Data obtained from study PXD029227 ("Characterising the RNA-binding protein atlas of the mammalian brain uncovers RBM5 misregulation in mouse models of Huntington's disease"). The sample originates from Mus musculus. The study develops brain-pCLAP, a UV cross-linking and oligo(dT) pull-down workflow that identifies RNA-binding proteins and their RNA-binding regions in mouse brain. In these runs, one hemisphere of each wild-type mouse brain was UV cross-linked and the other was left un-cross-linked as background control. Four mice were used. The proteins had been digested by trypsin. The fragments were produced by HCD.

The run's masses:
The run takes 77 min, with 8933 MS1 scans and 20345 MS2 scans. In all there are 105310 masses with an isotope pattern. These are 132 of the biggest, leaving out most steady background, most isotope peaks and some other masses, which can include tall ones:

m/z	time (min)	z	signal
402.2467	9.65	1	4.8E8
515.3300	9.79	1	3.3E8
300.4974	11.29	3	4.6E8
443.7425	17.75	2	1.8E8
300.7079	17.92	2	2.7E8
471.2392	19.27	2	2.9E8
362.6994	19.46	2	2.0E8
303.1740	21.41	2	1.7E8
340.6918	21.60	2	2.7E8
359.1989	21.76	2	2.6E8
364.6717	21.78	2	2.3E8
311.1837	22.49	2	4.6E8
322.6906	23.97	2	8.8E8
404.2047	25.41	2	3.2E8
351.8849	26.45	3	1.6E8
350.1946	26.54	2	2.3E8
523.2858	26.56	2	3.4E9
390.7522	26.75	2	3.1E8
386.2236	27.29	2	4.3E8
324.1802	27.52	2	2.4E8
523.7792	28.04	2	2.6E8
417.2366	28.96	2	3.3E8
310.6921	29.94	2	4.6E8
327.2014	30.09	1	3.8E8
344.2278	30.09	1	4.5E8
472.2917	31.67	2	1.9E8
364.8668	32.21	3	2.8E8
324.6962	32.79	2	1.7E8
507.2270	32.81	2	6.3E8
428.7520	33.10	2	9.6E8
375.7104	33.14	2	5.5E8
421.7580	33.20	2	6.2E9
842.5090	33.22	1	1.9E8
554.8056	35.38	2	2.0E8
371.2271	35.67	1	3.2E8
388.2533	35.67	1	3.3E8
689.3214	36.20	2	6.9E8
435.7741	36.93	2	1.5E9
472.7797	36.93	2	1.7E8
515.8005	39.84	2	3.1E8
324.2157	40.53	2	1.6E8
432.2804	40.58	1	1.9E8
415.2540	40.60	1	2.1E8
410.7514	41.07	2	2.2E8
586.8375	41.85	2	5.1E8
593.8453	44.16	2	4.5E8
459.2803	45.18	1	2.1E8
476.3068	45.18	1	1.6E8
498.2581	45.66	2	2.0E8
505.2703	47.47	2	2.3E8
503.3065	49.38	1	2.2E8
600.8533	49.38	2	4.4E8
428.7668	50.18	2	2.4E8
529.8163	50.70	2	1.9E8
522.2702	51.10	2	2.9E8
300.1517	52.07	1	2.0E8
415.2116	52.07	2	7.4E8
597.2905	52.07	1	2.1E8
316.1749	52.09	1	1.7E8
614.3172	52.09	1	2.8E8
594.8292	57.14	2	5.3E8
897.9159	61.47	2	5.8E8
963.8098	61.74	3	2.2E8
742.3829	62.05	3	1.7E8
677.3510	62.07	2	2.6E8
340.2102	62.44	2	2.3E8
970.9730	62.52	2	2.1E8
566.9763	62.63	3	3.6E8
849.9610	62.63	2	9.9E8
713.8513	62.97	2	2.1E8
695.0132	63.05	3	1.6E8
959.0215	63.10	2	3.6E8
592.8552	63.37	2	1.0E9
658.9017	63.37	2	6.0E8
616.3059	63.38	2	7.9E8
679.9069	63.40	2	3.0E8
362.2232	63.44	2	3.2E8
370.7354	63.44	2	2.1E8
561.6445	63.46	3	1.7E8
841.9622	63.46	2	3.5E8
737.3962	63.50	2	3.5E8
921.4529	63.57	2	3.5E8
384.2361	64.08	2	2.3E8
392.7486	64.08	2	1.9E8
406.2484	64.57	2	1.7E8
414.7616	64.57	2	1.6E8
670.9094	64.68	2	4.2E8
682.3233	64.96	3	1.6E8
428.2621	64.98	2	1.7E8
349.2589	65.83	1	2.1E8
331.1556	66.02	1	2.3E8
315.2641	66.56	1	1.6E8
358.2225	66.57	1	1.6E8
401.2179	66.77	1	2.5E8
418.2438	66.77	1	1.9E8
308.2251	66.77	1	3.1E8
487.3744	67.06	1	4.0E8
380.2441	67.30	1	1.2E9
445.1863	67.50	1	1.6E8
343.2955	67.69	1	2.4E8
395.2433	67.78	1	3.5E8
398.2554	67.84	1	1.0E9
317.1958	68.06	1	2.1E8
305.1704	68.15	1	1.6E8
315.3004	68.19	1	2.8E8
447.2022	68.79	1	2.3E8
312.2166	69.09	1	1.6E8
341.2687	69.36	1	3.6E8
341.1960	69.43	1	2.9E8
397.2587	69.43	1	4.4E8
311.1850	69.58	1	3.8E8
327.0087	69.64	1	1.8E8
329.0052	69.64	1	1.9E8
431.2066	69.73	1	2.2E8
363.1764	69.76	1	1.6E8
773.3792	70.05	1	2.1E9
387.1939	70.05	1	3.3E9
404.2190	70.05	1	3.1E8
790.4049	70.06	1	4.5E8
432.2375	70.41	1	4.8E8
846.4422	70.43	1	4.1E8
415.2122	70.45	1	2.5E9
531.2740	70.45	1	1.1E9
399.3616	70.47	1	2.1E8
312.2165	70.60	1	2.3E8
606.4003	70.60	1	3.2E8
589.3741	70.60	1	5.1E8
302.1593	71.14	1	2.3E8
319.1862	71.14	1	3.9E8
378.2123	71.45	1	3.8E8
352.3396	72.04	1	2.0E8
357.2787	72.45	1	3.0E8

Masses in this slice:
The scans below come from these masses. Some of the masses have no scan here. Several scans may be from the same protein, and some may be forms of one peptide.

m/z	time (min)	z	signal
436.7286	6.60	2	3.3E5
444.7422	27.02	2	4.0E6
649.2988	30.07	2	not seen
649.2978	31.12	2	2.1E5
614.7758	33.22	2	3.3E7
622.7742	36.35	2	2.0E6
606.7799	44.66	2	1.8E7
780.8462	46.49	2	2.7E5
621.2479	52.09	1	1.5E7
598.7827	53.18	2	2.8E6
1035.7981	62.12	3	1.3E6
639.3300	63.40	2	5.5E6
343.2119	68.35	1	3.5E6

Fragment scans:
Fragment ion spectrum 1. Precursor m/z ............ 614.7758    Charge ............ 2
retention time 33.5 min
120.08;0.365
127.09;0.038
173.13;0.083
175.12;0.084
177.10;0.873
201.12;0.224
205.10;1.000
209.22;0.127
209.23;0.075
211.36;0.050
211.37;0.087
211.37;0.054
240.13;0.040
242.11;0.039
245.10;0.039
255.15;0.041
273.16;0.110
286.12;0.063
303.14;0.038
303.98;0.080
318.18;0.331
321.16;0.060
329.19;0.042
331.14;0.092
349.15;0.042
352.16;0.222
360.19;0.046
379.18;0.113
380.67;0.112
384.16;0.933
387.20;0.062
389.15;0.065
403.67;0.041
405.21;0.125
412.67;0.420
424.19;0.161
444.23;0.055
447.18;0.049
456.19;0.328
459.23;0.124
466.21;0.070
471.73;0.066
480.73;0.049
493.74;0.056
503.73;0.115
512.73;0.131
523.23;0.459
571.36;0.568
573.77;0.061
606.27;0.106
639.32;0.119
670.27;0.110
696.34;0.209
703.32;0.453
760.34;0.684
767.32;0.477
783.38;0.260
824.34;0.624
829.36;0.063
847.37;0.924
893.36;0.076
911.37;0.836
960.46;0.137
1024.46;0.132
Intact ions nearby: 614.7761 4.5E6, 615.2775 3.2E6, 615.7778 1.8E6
Peak labels: y1 +R at 175.12, y3 +GM(+15.99) at 379.18, y4 +S at 466.21, y5 +G at 523.23, y6 +M(+15.99) at 670.27, y7 +P at 767.32, y7++ at 384.16, y8 +G at 824.34, y8++ at 412.67, y9 +S at 911.37, y9++ at 456.19, y10 +L at 1024.46, y10++ at 512.73, b2 +GF at 205.10, b3 +L at 318.18, b4 +S at 405.21, y5-CH4SO at 459.23, y7-CH4SO at 703.32, y7-CH4SO++ at 352.16, y8-CH4SO at 760.34, y8-CH4SO++ at 380.67, y8-H2O++ at 403.67, y9-CH4SO at 847.37, y9-H2O at 893.36, y9-CH4SO++ at 424.19, y9-H2O++ at 447.18, y10-CH4SO at 960.46, y10-CH4SO++ at 480.73, y10-H2O++ at 503.73, b4-H2O at 387.20, b5-H2O at 444.23, a2 at 177.10, parent-NH3++ at 606.27, int(LS-CO) at 173.13, int(LS) at 201.12, int(SGP) at 242.11, int(PM(+15.99)) at 245.10, int(SGPM(+15.99)) at 389.15, immonium F at 120.08
Proposed peptide: GFLSGPM(+15.99)GSGM(+15.99)R (99%)
Protein: Myelin expression factor 2 (Myef2, Q8C854)

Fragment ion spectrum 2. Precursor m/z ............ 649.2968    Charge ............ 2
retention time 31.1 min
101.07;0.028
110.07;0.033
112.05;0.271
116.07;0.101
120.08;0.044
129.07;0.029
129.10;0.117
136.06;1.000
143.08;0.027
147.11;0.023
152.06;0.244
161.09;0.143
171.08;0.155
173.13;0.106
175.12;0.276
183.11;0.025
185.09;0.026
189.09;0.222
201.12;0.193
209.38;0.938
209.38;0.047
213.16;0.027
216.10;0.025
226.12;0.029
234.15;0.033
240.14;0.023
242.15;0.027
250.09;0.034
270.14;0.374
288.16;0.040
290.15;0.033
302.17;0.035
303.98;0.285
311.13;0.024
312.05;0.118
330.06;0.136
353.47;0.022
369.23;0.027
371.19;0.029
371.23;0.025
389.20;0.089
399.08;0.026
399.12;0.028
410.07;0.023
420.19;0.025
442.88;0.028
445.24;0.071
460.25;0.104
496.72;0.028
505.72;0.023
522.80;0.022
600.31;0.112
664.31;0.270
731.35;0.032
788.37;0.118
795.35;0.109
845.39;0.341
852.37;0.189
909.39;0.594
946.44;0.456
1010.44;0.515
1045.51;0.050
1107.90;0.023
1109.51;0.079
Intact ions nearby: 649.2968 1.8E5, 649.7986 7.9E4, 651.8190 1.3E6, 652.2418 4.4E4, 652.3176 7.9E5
Peak labels: y1 +R at 175.12, y2 +D at 290.15, y4 +GL at 460.25, y6 +GM(+15.99) at 664.31, y7 +M at 795.35, y8 +G at 852.37, y9 +G at 909.39, y10 +T at 1010.44, y10++ at 505.72, y11 +V at 1109.51, b2 +ST at 189.09, b3 +V at 288.16, b4 +T at 389.20, y6-CH4SO at 600.31, y7-CH4SO at 731.35, y8-CH4SO at 788.37, y9-CH4SO at 845.39, y10-CH4SO at 946.44, y10-H2O++ at 496.72, y11-CH4SO at 1045.51, b2-H2O at 171.08, b3-H2O at 270.14, b4-H2O at 371.19, a2 at 161.09, int(TGG) at 216.10, int(TVT) at 302.17
Proposed peptide: STVTGGMGM(+15.99)GLDR (98%)
Protein: Myelin expression factor 2 (Myef2, Q8C854)

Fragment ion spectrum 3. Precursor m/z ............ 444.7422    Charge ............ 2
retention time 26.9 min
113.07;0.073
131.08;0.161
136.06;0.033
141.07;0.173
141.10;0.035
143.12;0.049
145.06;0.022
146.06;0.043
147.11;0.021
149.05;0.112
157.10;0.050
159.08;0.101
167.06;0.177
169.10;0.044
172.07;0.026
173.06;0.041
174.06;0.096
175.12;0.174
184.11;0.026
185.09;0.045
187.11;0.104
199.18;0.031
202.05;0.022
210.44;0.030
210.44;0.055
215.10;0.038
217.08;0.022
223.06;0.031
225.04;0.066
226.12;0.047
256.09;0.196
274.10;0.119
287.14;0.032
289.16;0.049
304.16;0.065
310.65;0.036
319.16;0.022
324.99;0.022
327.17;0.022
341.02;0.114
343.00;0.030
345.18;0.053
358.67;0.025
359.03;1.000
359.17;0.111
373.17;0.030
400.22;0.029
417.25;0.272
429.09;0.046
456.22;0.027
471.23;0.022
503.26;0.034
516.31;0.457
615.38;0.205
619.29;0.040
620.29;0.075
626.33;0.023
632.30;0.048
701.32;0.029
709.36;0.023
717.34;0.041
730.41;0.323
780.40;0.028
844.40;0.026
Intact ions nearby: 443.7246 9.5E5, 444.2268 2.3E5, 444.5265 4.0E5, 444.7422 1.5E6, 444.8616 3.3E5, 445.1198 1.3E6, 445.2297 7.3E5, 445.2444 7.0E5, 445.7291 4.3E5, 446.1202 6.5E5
Peak labels: y1 +R at 175.12, y2 +E at 304.16, y3 +L at 417.25, y4 +V at 516.31, y5 +V at 615.38, y6 +D at 730.41, b2 +GT at 159.08, b3 +D at 274.10, b4 +V at 373.17, y2-NH3 at 287.14, y3-NH3 at 400.22, b2-H2O at 141.07, b3-H2O at 256.09, a2 at 131.08, a4 at 345.18, int(DV-CO) at 187.11, int(DV) at 215.10, int(TD) at 217.08
Proposed peptide: GTDVVLER (99%)
Protein: Intracellular hyaluronan-binding protein 4 (Habp4, Q9JKS5)

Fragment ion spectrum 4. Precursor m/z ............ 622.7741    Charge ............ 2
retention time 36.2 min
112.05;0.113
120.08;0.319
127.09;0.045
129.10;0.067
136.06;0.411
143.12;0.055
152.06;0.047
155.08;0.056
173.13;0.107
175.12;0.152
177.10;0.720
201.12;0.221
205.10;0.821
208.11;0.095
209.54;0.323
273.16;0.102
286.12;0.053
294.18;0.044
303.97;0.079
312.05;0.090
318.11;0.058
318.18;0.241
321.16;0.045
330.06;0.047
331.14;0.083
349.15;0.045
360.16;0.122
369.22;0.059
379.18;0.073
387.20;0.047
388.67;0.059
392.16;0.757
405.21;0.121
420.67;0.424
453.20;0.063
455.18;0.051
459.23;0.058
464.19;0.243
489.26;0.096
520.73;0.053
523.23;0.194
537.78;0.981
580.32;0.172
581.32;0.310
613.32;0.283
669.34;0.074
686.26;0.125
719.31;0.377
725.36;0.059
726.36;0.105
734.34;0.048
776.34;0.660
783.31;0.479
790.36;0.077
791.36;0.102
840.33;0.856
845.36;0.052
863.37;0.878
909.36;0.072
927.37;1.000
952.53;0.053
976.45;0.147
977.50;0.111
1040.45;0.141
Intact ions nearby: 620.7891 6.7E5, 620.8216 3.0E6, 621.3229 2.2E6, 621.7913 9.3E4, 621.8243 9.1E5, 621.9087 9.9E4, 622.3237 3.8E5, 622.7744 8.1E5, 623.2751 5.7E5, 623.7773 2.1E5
Against scan 1, this peptide measures about 16.00 Da heavier. The peaks in common include that scan's b2, b3, b4, y1, y3 and y5. Shifted by that mass, divided by the ion's charge: that scan's y6 to 686.26, y7 to 783.31, y7++ to 392.16, y8 to 840.33, y8++ to 420.67.
Peak labels: y1 +R at 175.12, y3 +GM(+15.99) at 379.18, y5 +GS at 523.23, y6 +M(+31.99) at 686.26, y7 +P at 783.31, y7++ at 392.16, y8 +G at 840.33, y8++ at 420.67, y9 +S at 927.37, y9++ at 464.19, y10 +L at 1040.45, y10++ at 520.73, b2 +GF at 205.10, b3 +L at 318.18, b4 +S at 405.21, y5-CH4SO at 459.23, y7-CH4SO at 719.31, y7-CH4SO++ at 360.16, y8-CH4SO at 776.34, y8-CH4SO++ at 388.67, y9-CH4SO at 863.37, y9-H2O at 909.36, y9-H2O++ at 455.18, y10-CH4SO at 976.45, b4-H2O at 387.20, a2 at 177.10, int(GP-CO) at 127.09, int(GP) at 155.08, int(LS-CO) at 173.13, int(LS) at 201.12, int(GPM(+31.99)) at 318.11, immonium F at 120.08
Proposed peptide: GFLSGPM(+31.99)GSGM(+15.99)R (90%)
Protein: Myelin expression factor 2 (Myef2, Q8C854)

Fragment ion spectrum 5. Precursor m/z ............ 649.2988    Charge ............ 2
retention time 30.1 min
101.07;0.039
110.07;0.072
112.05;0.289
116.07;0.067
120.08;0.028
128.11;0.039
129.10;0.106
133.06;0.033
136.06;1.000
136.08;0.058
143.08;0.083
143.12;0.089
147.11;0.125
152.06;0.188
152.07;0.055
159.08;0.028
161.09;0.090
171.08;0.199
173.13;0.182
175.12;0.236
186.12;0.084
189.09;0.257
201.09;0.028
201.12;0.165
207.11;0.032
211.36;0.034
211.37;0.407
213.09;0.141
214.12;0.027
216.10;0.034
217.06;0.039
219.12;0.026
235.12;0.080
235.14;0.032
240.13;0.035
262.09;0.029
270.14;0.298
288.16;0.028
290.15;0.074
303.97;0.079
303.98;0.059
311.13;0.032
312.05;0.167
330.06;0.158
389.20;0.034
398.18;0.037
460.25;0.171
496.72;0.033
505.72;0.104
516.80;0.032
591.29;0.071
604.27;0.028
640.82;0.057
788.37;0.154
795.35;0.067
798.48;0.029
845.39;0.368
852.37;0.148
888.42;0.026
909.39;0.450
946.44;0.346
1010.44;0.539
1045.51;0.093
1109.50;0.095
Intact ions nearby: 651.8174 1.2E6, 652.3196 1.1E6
Same precursor as scan 2. A modification may sit on another residue here, which would move the fragments between the two sites. The peaks in common include that scan's y2, y4, y7, y8, y9, y10, y10++ and y11.
Peak labels: y1 +R at 175.12, y2 +D at 290.15, y4 +GL at 460.25, y5 +M at 591.29, y7 +M(+15.99)G at 795.35, y7++ at 398.18, y8 +G at 852.37, y9 +G at 909.39, y10 +T at 1010.44, y10++ at 505.72, y11 +V at 1109.50, b2 +ST at 189.09, b3 +V at 288.16, b4 +T at 389.20, y8-CH4SO at 788.37, y9-CH4SO at 845.39, y10-CH4SO at 946.44, y10-H2O++ at 496.72, y11-CH4SO at 1045.51, b2-H2O at 171.08, b3-H2O at 270.14, a2 at 161.09, int(TGG) at 216.10, int(GGM(+15.99)) at 262.09
Proposed peptide: STVTGGM(+15.99)GMGLDR (98%)
Protein: Myelin expression factor 2 (Myef2, Q8C854)

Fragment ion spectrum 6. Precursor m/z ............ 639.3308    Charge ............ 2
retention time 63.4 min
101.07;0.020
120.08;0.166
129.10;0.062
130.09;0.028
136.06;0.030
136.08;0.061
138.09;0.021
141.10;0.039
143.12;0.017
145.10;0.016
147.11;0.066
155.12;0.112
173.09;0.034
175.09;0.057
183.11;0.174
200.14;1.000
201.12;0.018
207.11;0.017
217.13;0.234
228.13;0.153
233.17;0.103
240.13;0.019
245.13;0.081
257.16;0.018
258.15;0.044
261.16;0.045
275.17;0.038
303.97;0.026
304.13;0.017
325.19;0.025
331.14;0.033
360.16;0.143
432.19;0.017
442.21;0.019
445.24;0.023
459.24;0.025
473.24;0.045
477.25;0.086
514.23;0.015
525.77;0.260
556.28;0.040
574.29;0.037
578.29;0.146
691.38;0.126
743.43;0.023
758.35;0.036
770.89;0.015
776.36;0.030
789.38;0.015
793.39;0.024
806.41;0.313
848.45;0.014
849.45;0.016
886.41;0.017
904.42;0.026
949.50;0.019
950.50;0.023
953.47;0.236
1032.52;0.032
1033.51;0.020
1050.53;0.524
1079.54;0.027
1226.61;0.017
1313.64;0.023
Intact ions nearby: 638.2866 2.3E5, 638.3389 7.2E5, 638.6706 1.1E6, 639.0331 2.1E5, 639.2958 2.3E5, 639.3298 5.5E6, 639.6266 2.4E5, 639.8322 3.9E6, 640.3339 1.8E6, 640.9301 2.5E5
Peak labels: y1 +K at 147.11, y2 +Q at 275.17, y3 +W(+15.99) at 477.25, y4 +T at 578.29, y5 +L at 691.38, y6 +D at 806.41, y7 +F at 953.47, y8 +P at 1050.53, y8++ at 525.77, b2 +NL at 228.13, b3 +P at 325.19, y1-H2O at 129.10, y1-NH3 at 130.09, y2-H2O at 257.16, y2-NH3 at 258.15, y3-H2O at 459.24, y6-NH3 at 789.38, y8-H2O at 1032.52, y8-NH3 at 1033.51, a2 at 200.14, int(PF-CO) at 217.13, int(PF) at 245.13, int(TW(+15.99)) at 304.13, int(W(+15.99)Q) at 331.14, int(PFD) at 360.16, int(TW(+15.99)Q) at 432.19, int(LPFD) at 473.24, int(PFDLT) at 574.29, int(PFDLTW(+15.99)) at 776.36, immonium Q at 101.07, immonium F at 120.08
Proposed peptide: NLPFDLTW(+15.99)QK (75%) or anything else (25%)
Protein: Myelin expression factor 2 (Myef2, Q8C854), if the peptide is right

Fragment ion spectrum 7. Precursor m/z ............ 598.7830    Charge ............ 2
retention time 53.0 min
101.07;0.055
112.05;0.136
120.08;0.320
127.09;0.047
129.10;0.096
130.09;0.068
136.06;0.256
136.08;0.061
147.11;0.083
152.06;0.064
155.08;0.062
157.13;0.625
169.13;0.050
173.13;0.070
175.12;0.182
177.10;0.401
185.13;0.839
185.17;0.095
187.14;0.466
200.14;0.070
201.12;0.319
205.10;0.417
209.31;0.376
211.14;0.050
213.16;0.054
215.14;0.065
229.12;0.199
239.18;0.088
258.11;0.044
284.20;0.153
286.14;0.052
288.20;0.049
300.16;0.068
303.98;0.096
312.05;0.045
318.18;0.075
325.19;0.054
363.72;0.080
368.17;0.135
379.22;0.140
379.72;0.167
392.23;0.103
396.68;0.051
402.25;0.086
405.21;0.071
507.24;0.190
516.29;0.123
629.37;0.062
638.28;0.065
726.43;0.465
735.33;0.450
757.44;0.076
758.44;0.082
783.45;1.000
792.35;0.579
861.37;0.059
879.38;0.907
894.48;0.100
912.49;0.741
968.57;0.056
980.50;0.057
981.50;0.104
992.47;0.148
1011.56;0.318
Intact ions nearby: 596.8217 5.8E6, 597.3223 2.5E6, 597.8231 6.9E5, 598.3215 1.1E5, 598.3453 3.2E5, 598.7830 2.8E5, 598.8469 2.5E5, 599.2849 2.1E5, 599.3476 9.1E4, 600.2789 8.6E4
Relative to scan 1, the neutral mass is about 31.99 Da lighter. Recurring here: scan 1's b2, b3, b4 and y1. Shifted by that mass, divided by the ion's charge: scan 1's y6 to 638.28, y7 to 735.33, y7++ to 368.17, y8 to 792.35, y8++ to 396.68.
Peak labels: y1 +R at 175.12, y5 at 507.24, y6 +M at 638.28, y7 +P at 735.33, y7++ at 368.17, y8 +G at 792.35, y8++ at 396.68, y9 +S at 879.38, y10 +L at 992.47, b2 +GF at 205.10, b3 +L at 318.18, b4 +S at 405.21, y9-H2O at 861.37, a2 at 177.10, immonium F at 120.08
Proposed peptide: GFLSGPMGSGMR (99%)
Protein: Myelin expression factor 2 (Myef2, Q8C854)
Apparently also in the isolation window: ALVEGPLNNLR, charge 2, m/z 598.34; its peaks: b2 at 185.13, b3 at 284.20, y2 at 288.20, y3 at 402.25, y4 at 516.29, y5 at 629.37, y6 at 726.43, y7 at 783.45, y8 at 912.49, y9 at 1011.56

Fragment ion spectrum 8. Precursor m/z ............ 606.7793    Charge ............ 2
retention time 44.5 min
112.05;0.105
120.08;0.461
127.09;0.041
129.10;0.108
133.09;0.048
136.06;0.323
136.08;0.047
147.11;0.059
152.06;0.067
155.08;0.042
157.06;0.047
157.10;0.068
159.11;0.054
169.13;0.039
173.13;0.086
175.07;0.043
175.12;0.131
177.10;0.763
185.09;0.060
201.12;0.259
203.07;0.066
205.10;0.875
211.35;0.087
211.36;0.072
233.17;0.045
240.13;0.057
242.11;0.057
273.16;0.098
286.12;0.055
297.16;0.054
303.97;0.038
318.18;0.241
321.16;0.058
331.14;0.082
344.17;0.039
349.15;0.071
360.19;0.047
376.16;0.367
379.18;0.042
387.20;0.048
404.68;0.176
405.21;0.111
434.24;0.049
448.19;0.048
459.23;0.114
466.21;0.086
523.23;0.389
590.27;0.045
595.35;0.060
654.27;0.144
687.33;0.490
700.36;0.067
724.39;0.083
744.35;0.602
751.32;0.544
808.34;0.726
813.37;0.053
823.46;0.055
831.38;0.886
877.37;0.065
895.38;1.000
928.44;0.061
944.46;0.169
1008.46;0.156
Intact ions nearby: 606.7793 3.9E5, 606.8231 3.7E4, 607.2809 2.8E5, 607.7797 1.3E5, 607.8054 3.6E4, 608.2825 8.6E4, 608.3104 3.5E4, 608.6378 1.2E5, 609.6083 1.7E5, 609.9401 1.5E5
Compared with scan 1, this peptide measures about 15.99 Da lighter. The peaks in common include scan 1's b2, b3, b4, y1, y3, y4 and y5. Moved by the same mass, divided by the ion's charge: scan 1's y6 to 654.27, y7 to 751.32, y7++ to 376.16, y8 to 808.34, y8++ to 404.68.
Peak labels: y1 +R at 175.12, y3 +GM(+15.99) at 379.18, y4 +S at 466.21, y5 +G at 523.23, y6 +M at 654.27, y7 +P at 751.32, y7++ at 376.16, y8 +G at 808.34, y8++ at 404.68, y9 +S at 895.38, y9++ at 448.19, y10 +L at 1008.46, b2 +GF at 205.10, b3 +L at 318.18, b4 +S at 405.21, y5-CH4SO at 459.23, y6-CH4SO at 590.27, y7-CH4SO at 687.33, y7-CH4SO++ at 344.17, y8-CH4SO at 744.35, y9-CH4SO at 831.38, y9-H2O at 877.37, y10-CH4SO at 944.46, b4-H2O at 387.20, a2 at 177.10, int(GP-CO) at 127.09, int(GP) at 155.08, int(LS-CO) at 173.13, int(LS) at 201.12, int(SGP) at 242.11, immonium F at 120.08
Proposed peptide: GFLSGPMGSGM(+15.99)R (99%)
Protein: Myelin expression factor 2 (Myef2, Q8C854)

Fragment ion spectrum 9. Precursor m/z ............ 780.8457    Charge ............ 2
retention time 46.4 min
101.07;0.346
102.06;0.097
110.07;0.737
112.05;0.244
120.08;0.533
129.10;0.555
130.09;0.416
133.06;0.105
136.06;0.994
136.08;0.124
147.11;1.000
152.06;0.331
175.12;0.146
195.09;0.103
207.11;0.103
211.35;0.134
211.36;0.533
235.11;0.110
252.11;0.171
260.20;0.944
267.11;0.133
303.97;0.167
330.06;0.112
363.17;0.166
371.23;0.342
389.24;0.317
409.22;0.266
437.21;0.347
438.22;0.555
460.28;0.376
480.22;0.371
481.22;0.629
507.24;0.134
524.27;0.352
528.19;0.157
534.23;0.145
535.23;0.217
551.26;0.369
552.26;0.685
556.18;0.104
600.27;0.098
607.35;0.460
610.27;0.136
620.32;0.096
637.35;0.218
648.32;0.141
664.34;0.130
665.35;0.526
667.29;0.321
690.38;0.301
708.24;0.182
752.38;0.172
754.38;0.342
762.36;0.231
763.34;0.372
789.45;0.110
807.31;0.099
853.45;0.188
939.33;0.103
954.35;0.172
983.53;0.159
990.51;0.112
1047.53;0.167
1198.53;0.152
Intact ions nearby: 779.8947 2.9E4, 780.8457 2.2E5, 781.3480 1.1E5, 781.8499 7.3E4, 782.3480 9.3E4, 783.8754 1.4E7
Peak labels: y1 +K at 147.11, y2 +I at 260.20, y3 +E at 389.24, y4 +A at 460.28, y5 +F at 607.35, y6 +M(+15.99) at 754.38, y7 +V at 853.45, y8 +H at 990.51, y9 +G at 1047.53, y9++ at 524.27, y10 +C(+47.98) at 1198.53, b2 +FS at 235.11, b3 +Q at 363.17, b6 +C(+47.98)GH at 708.24, b7 +V at 807.31, b8 +M(+15.99) at 954.35, y1-H2O at 129.10, y1-NH3 at 130.09, y3-H2O at 371.23, y6-CH4SO at 690.38, y7-CH4SO at 789.45, y9-CH4SO at 983.53, a2 at 207.11, immonium Q at 101.07, immonium E at 102.06, immonium H at 110.07, immonium F at 120.08
Proposed peptide: FSQC(+47.98)GHVM(+15.99)FAEIK (90%)
Protein: Myelin expression factor 2 (Myef2, Q8C854)

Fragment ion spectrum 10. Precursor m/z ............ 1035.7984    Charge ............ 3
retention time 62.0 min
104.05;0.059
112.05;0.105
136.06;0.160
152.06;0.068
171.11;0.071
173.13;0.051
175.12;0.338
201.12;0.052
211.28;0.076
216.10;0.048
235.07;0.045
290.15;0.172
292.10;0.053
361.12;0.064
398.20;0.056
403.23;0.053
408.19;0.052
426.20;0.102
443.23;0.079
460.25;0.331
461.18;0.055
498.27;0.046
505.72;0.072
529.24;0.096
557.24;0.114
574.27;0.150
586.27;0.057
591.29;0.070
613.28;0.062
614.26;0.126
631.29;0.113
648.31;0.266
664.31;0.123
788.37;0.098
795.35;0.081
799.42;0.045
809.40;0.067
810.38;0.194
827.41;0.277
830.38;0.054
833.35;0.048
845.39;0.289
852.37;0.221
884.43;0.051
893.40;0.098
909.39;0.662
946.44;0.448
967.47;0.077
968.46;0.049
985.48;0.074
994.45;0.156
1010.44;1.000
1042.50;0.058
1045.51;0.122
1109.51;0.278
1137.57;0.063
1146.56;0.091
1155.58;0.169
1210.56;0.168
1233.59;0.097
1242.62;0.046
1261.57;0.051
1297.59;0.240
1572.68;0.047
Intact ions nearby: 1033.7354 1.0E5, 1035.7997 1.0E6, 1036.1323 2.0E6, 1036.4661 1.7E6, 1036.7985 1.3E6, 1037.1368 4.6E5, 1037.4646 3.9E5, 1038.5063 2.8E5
Relative to scan 5, this peptide measures about 1807.79 Da heavier. Recurring here: scan 5's y4, y5, y7, y8, y9, y10, y10++ and y11.
Peak labels: y1 +R at 175.12, y2 +D at 290.15, y3 +L at 403.23, y4 +G at 460.25, y5 +M at 591.29, y6 +G at 648.31, y7 +M(+15.99) at 795.35, y8 +G at 852.37, y9 +G at 909.39, y10 +T at 1010.44, y10++ at 505.72, y11 +V at 1109.51, y12 +T at 1210.56, y13 +S at 1297.59, y16 +SGM at 1572.68, b2 +IG at 171.11, b5 +ASN at 443.23, b6 +M at 574.27, b7 +G at 631.29, b9 +PV at 827.41, b10 +G at 884.43, b11 +T at 985.48, b12 +G at 1042.50, b13 +I at 1155.58, b14 +S at 1242.62, y8-CH4SO at 788.37, y9-CH4SO at 845.39, y10-CH4SO at 946.44, y11-CH4SO at 1045.51, y12-CH4SO at 1146.56, y13-CH4SO at 1233.59, b5-NH3 at 426.20, b6-NH3 at 557.24, b7-H2O at 613.28, b7-NH3 at 614.26, b9-H2O at 809.40, b9-NH3 at 810.38, b11-H2O at 967.47, b11-NH3 at 968.46, b13-H2O at 1137.57, a9 at 799.42, int(IS-CO) at 173.13, int(IS) at 201.12, int(GAS) at 216.10, int(SM(+15.99)) at 235.07, int(GSM(+15.99)) at 292.10, immonium M at 104.05
Proposed peptide: IGASNMGPVGTGISGSM(+15.99)SGMSTVTGGM(+15.99)GMGLDR (85%) or IGASNMGPVGTGISGSM(+15.99)SGMSTVTGGMGM(+15.99)GLDR (5%) or IGASNMGPVGTGISGSMSGM(+15.99)STVTGGM(+15.99)GMGLDR (5%)
The fragments leave the site open.
Protein: Myelin expression factor 2 (Myef2, Q8C854)

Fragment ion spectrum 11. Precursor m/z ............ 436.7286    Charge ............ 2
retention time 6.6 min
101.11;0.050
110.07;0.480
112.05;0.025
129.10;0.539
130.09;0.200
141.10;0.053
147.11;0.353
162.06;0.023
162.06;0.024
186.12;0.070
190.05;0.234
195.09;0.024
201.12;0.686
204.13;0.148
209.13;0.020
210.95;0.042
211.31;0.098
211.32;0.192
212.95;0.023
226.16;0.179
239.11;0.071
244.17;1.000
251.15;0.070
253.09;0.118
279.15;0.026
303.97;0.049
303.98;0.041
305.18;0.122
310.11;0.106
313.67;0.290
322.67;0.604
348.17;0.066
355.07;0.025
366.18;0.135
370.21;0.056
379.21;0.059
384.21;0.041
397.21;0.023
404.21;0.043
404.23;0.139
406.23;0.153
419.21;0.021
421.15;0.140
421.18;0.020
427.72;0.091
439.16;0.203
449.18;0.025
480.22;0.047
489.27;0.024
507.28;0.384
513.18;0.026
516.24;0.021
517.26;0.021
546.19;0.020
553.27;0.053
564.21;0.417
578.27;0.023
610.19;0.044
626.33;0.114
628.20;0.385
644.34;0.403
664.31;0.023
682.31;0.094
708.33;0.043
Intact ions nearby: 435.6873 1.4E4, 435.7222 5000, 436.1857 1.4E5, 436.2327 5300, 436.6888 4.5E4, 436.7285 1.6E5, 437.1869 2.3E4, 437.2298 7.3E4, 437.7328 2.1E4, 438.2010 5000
Peak labels: y1 +K at 147.11, y2 +G at 204.13, y3 +T at 305.18, y4 +T at 406.23, y5 +T at 507.28, y6 +H at 644.34, y6++ at 322.67, y7++ +I at 379.21, b3 +DIH at 366.18, y1-H2O at 129.10, y1-NH3 at 130.09, y2-H2O at 186.12, y5-H2O at 489.27, y6-H2O at 626.33, y6-H2O++ at 313.67, y7-H2O++ at 370.21, b3-H2O at 348.17, b7-H2O at 708.33, a2 at 201.12, parent-H2O++ at 427.72, int(HT) at 239.11, int(IH) at 251.15, immonium K at 101.11, immonium H at 110.07
Proposed peptide: DIHTTTGK (99%)
Protein: Phosphatidylserine synthase 1 (Ptdss1, Q99LH2)

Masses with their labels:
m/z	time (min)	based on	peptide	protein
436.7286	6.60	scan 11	DIHTTTGK	Ptdss1
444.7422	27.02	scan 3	GTDVVLER	Habp4
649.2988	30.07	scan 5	STVTGGM(+15.99)GMGLDR	Myef2
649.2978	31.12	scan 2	STVTGGMGM(+15.99)GLDR	Myef2
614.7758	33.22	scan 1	GFLSGPM(+15.99)GSGM(+15.99)R	Myef2
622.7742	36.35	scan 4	GFLSGPM(+31.99)GSGM(+15.99)R	Myef2
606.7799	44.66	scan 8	GFLSGPMGSGM(+15.99)R	Myef2
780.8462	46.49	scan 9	FSQC(+47.98)GHVM(+15.99)FAEIK	Myef2
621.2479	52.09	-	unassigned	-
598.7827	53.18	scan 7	GFLSGPMGSGMR	Myef2
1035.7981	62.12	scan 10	IGASNMGPVGTGISGSM(+15.99)SGMSTVTGGM(+15.99)GMGLDR (site uncertain)	Myef2
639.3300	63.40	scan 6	NLPFDLTW(+15.99)QK (uncertain)	Myef2, if the peptide is right
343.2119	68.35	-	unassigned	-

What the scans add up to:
- Scans 1, 2, 4, 5, 7, 8, 9 and 10: 4 peptides of Myelin expression factor 2 (Myef2, Q8C854). These scans cover residues 438-470, 495-506 and 534-546 of its 591 residues. Scan 6 may belong here too.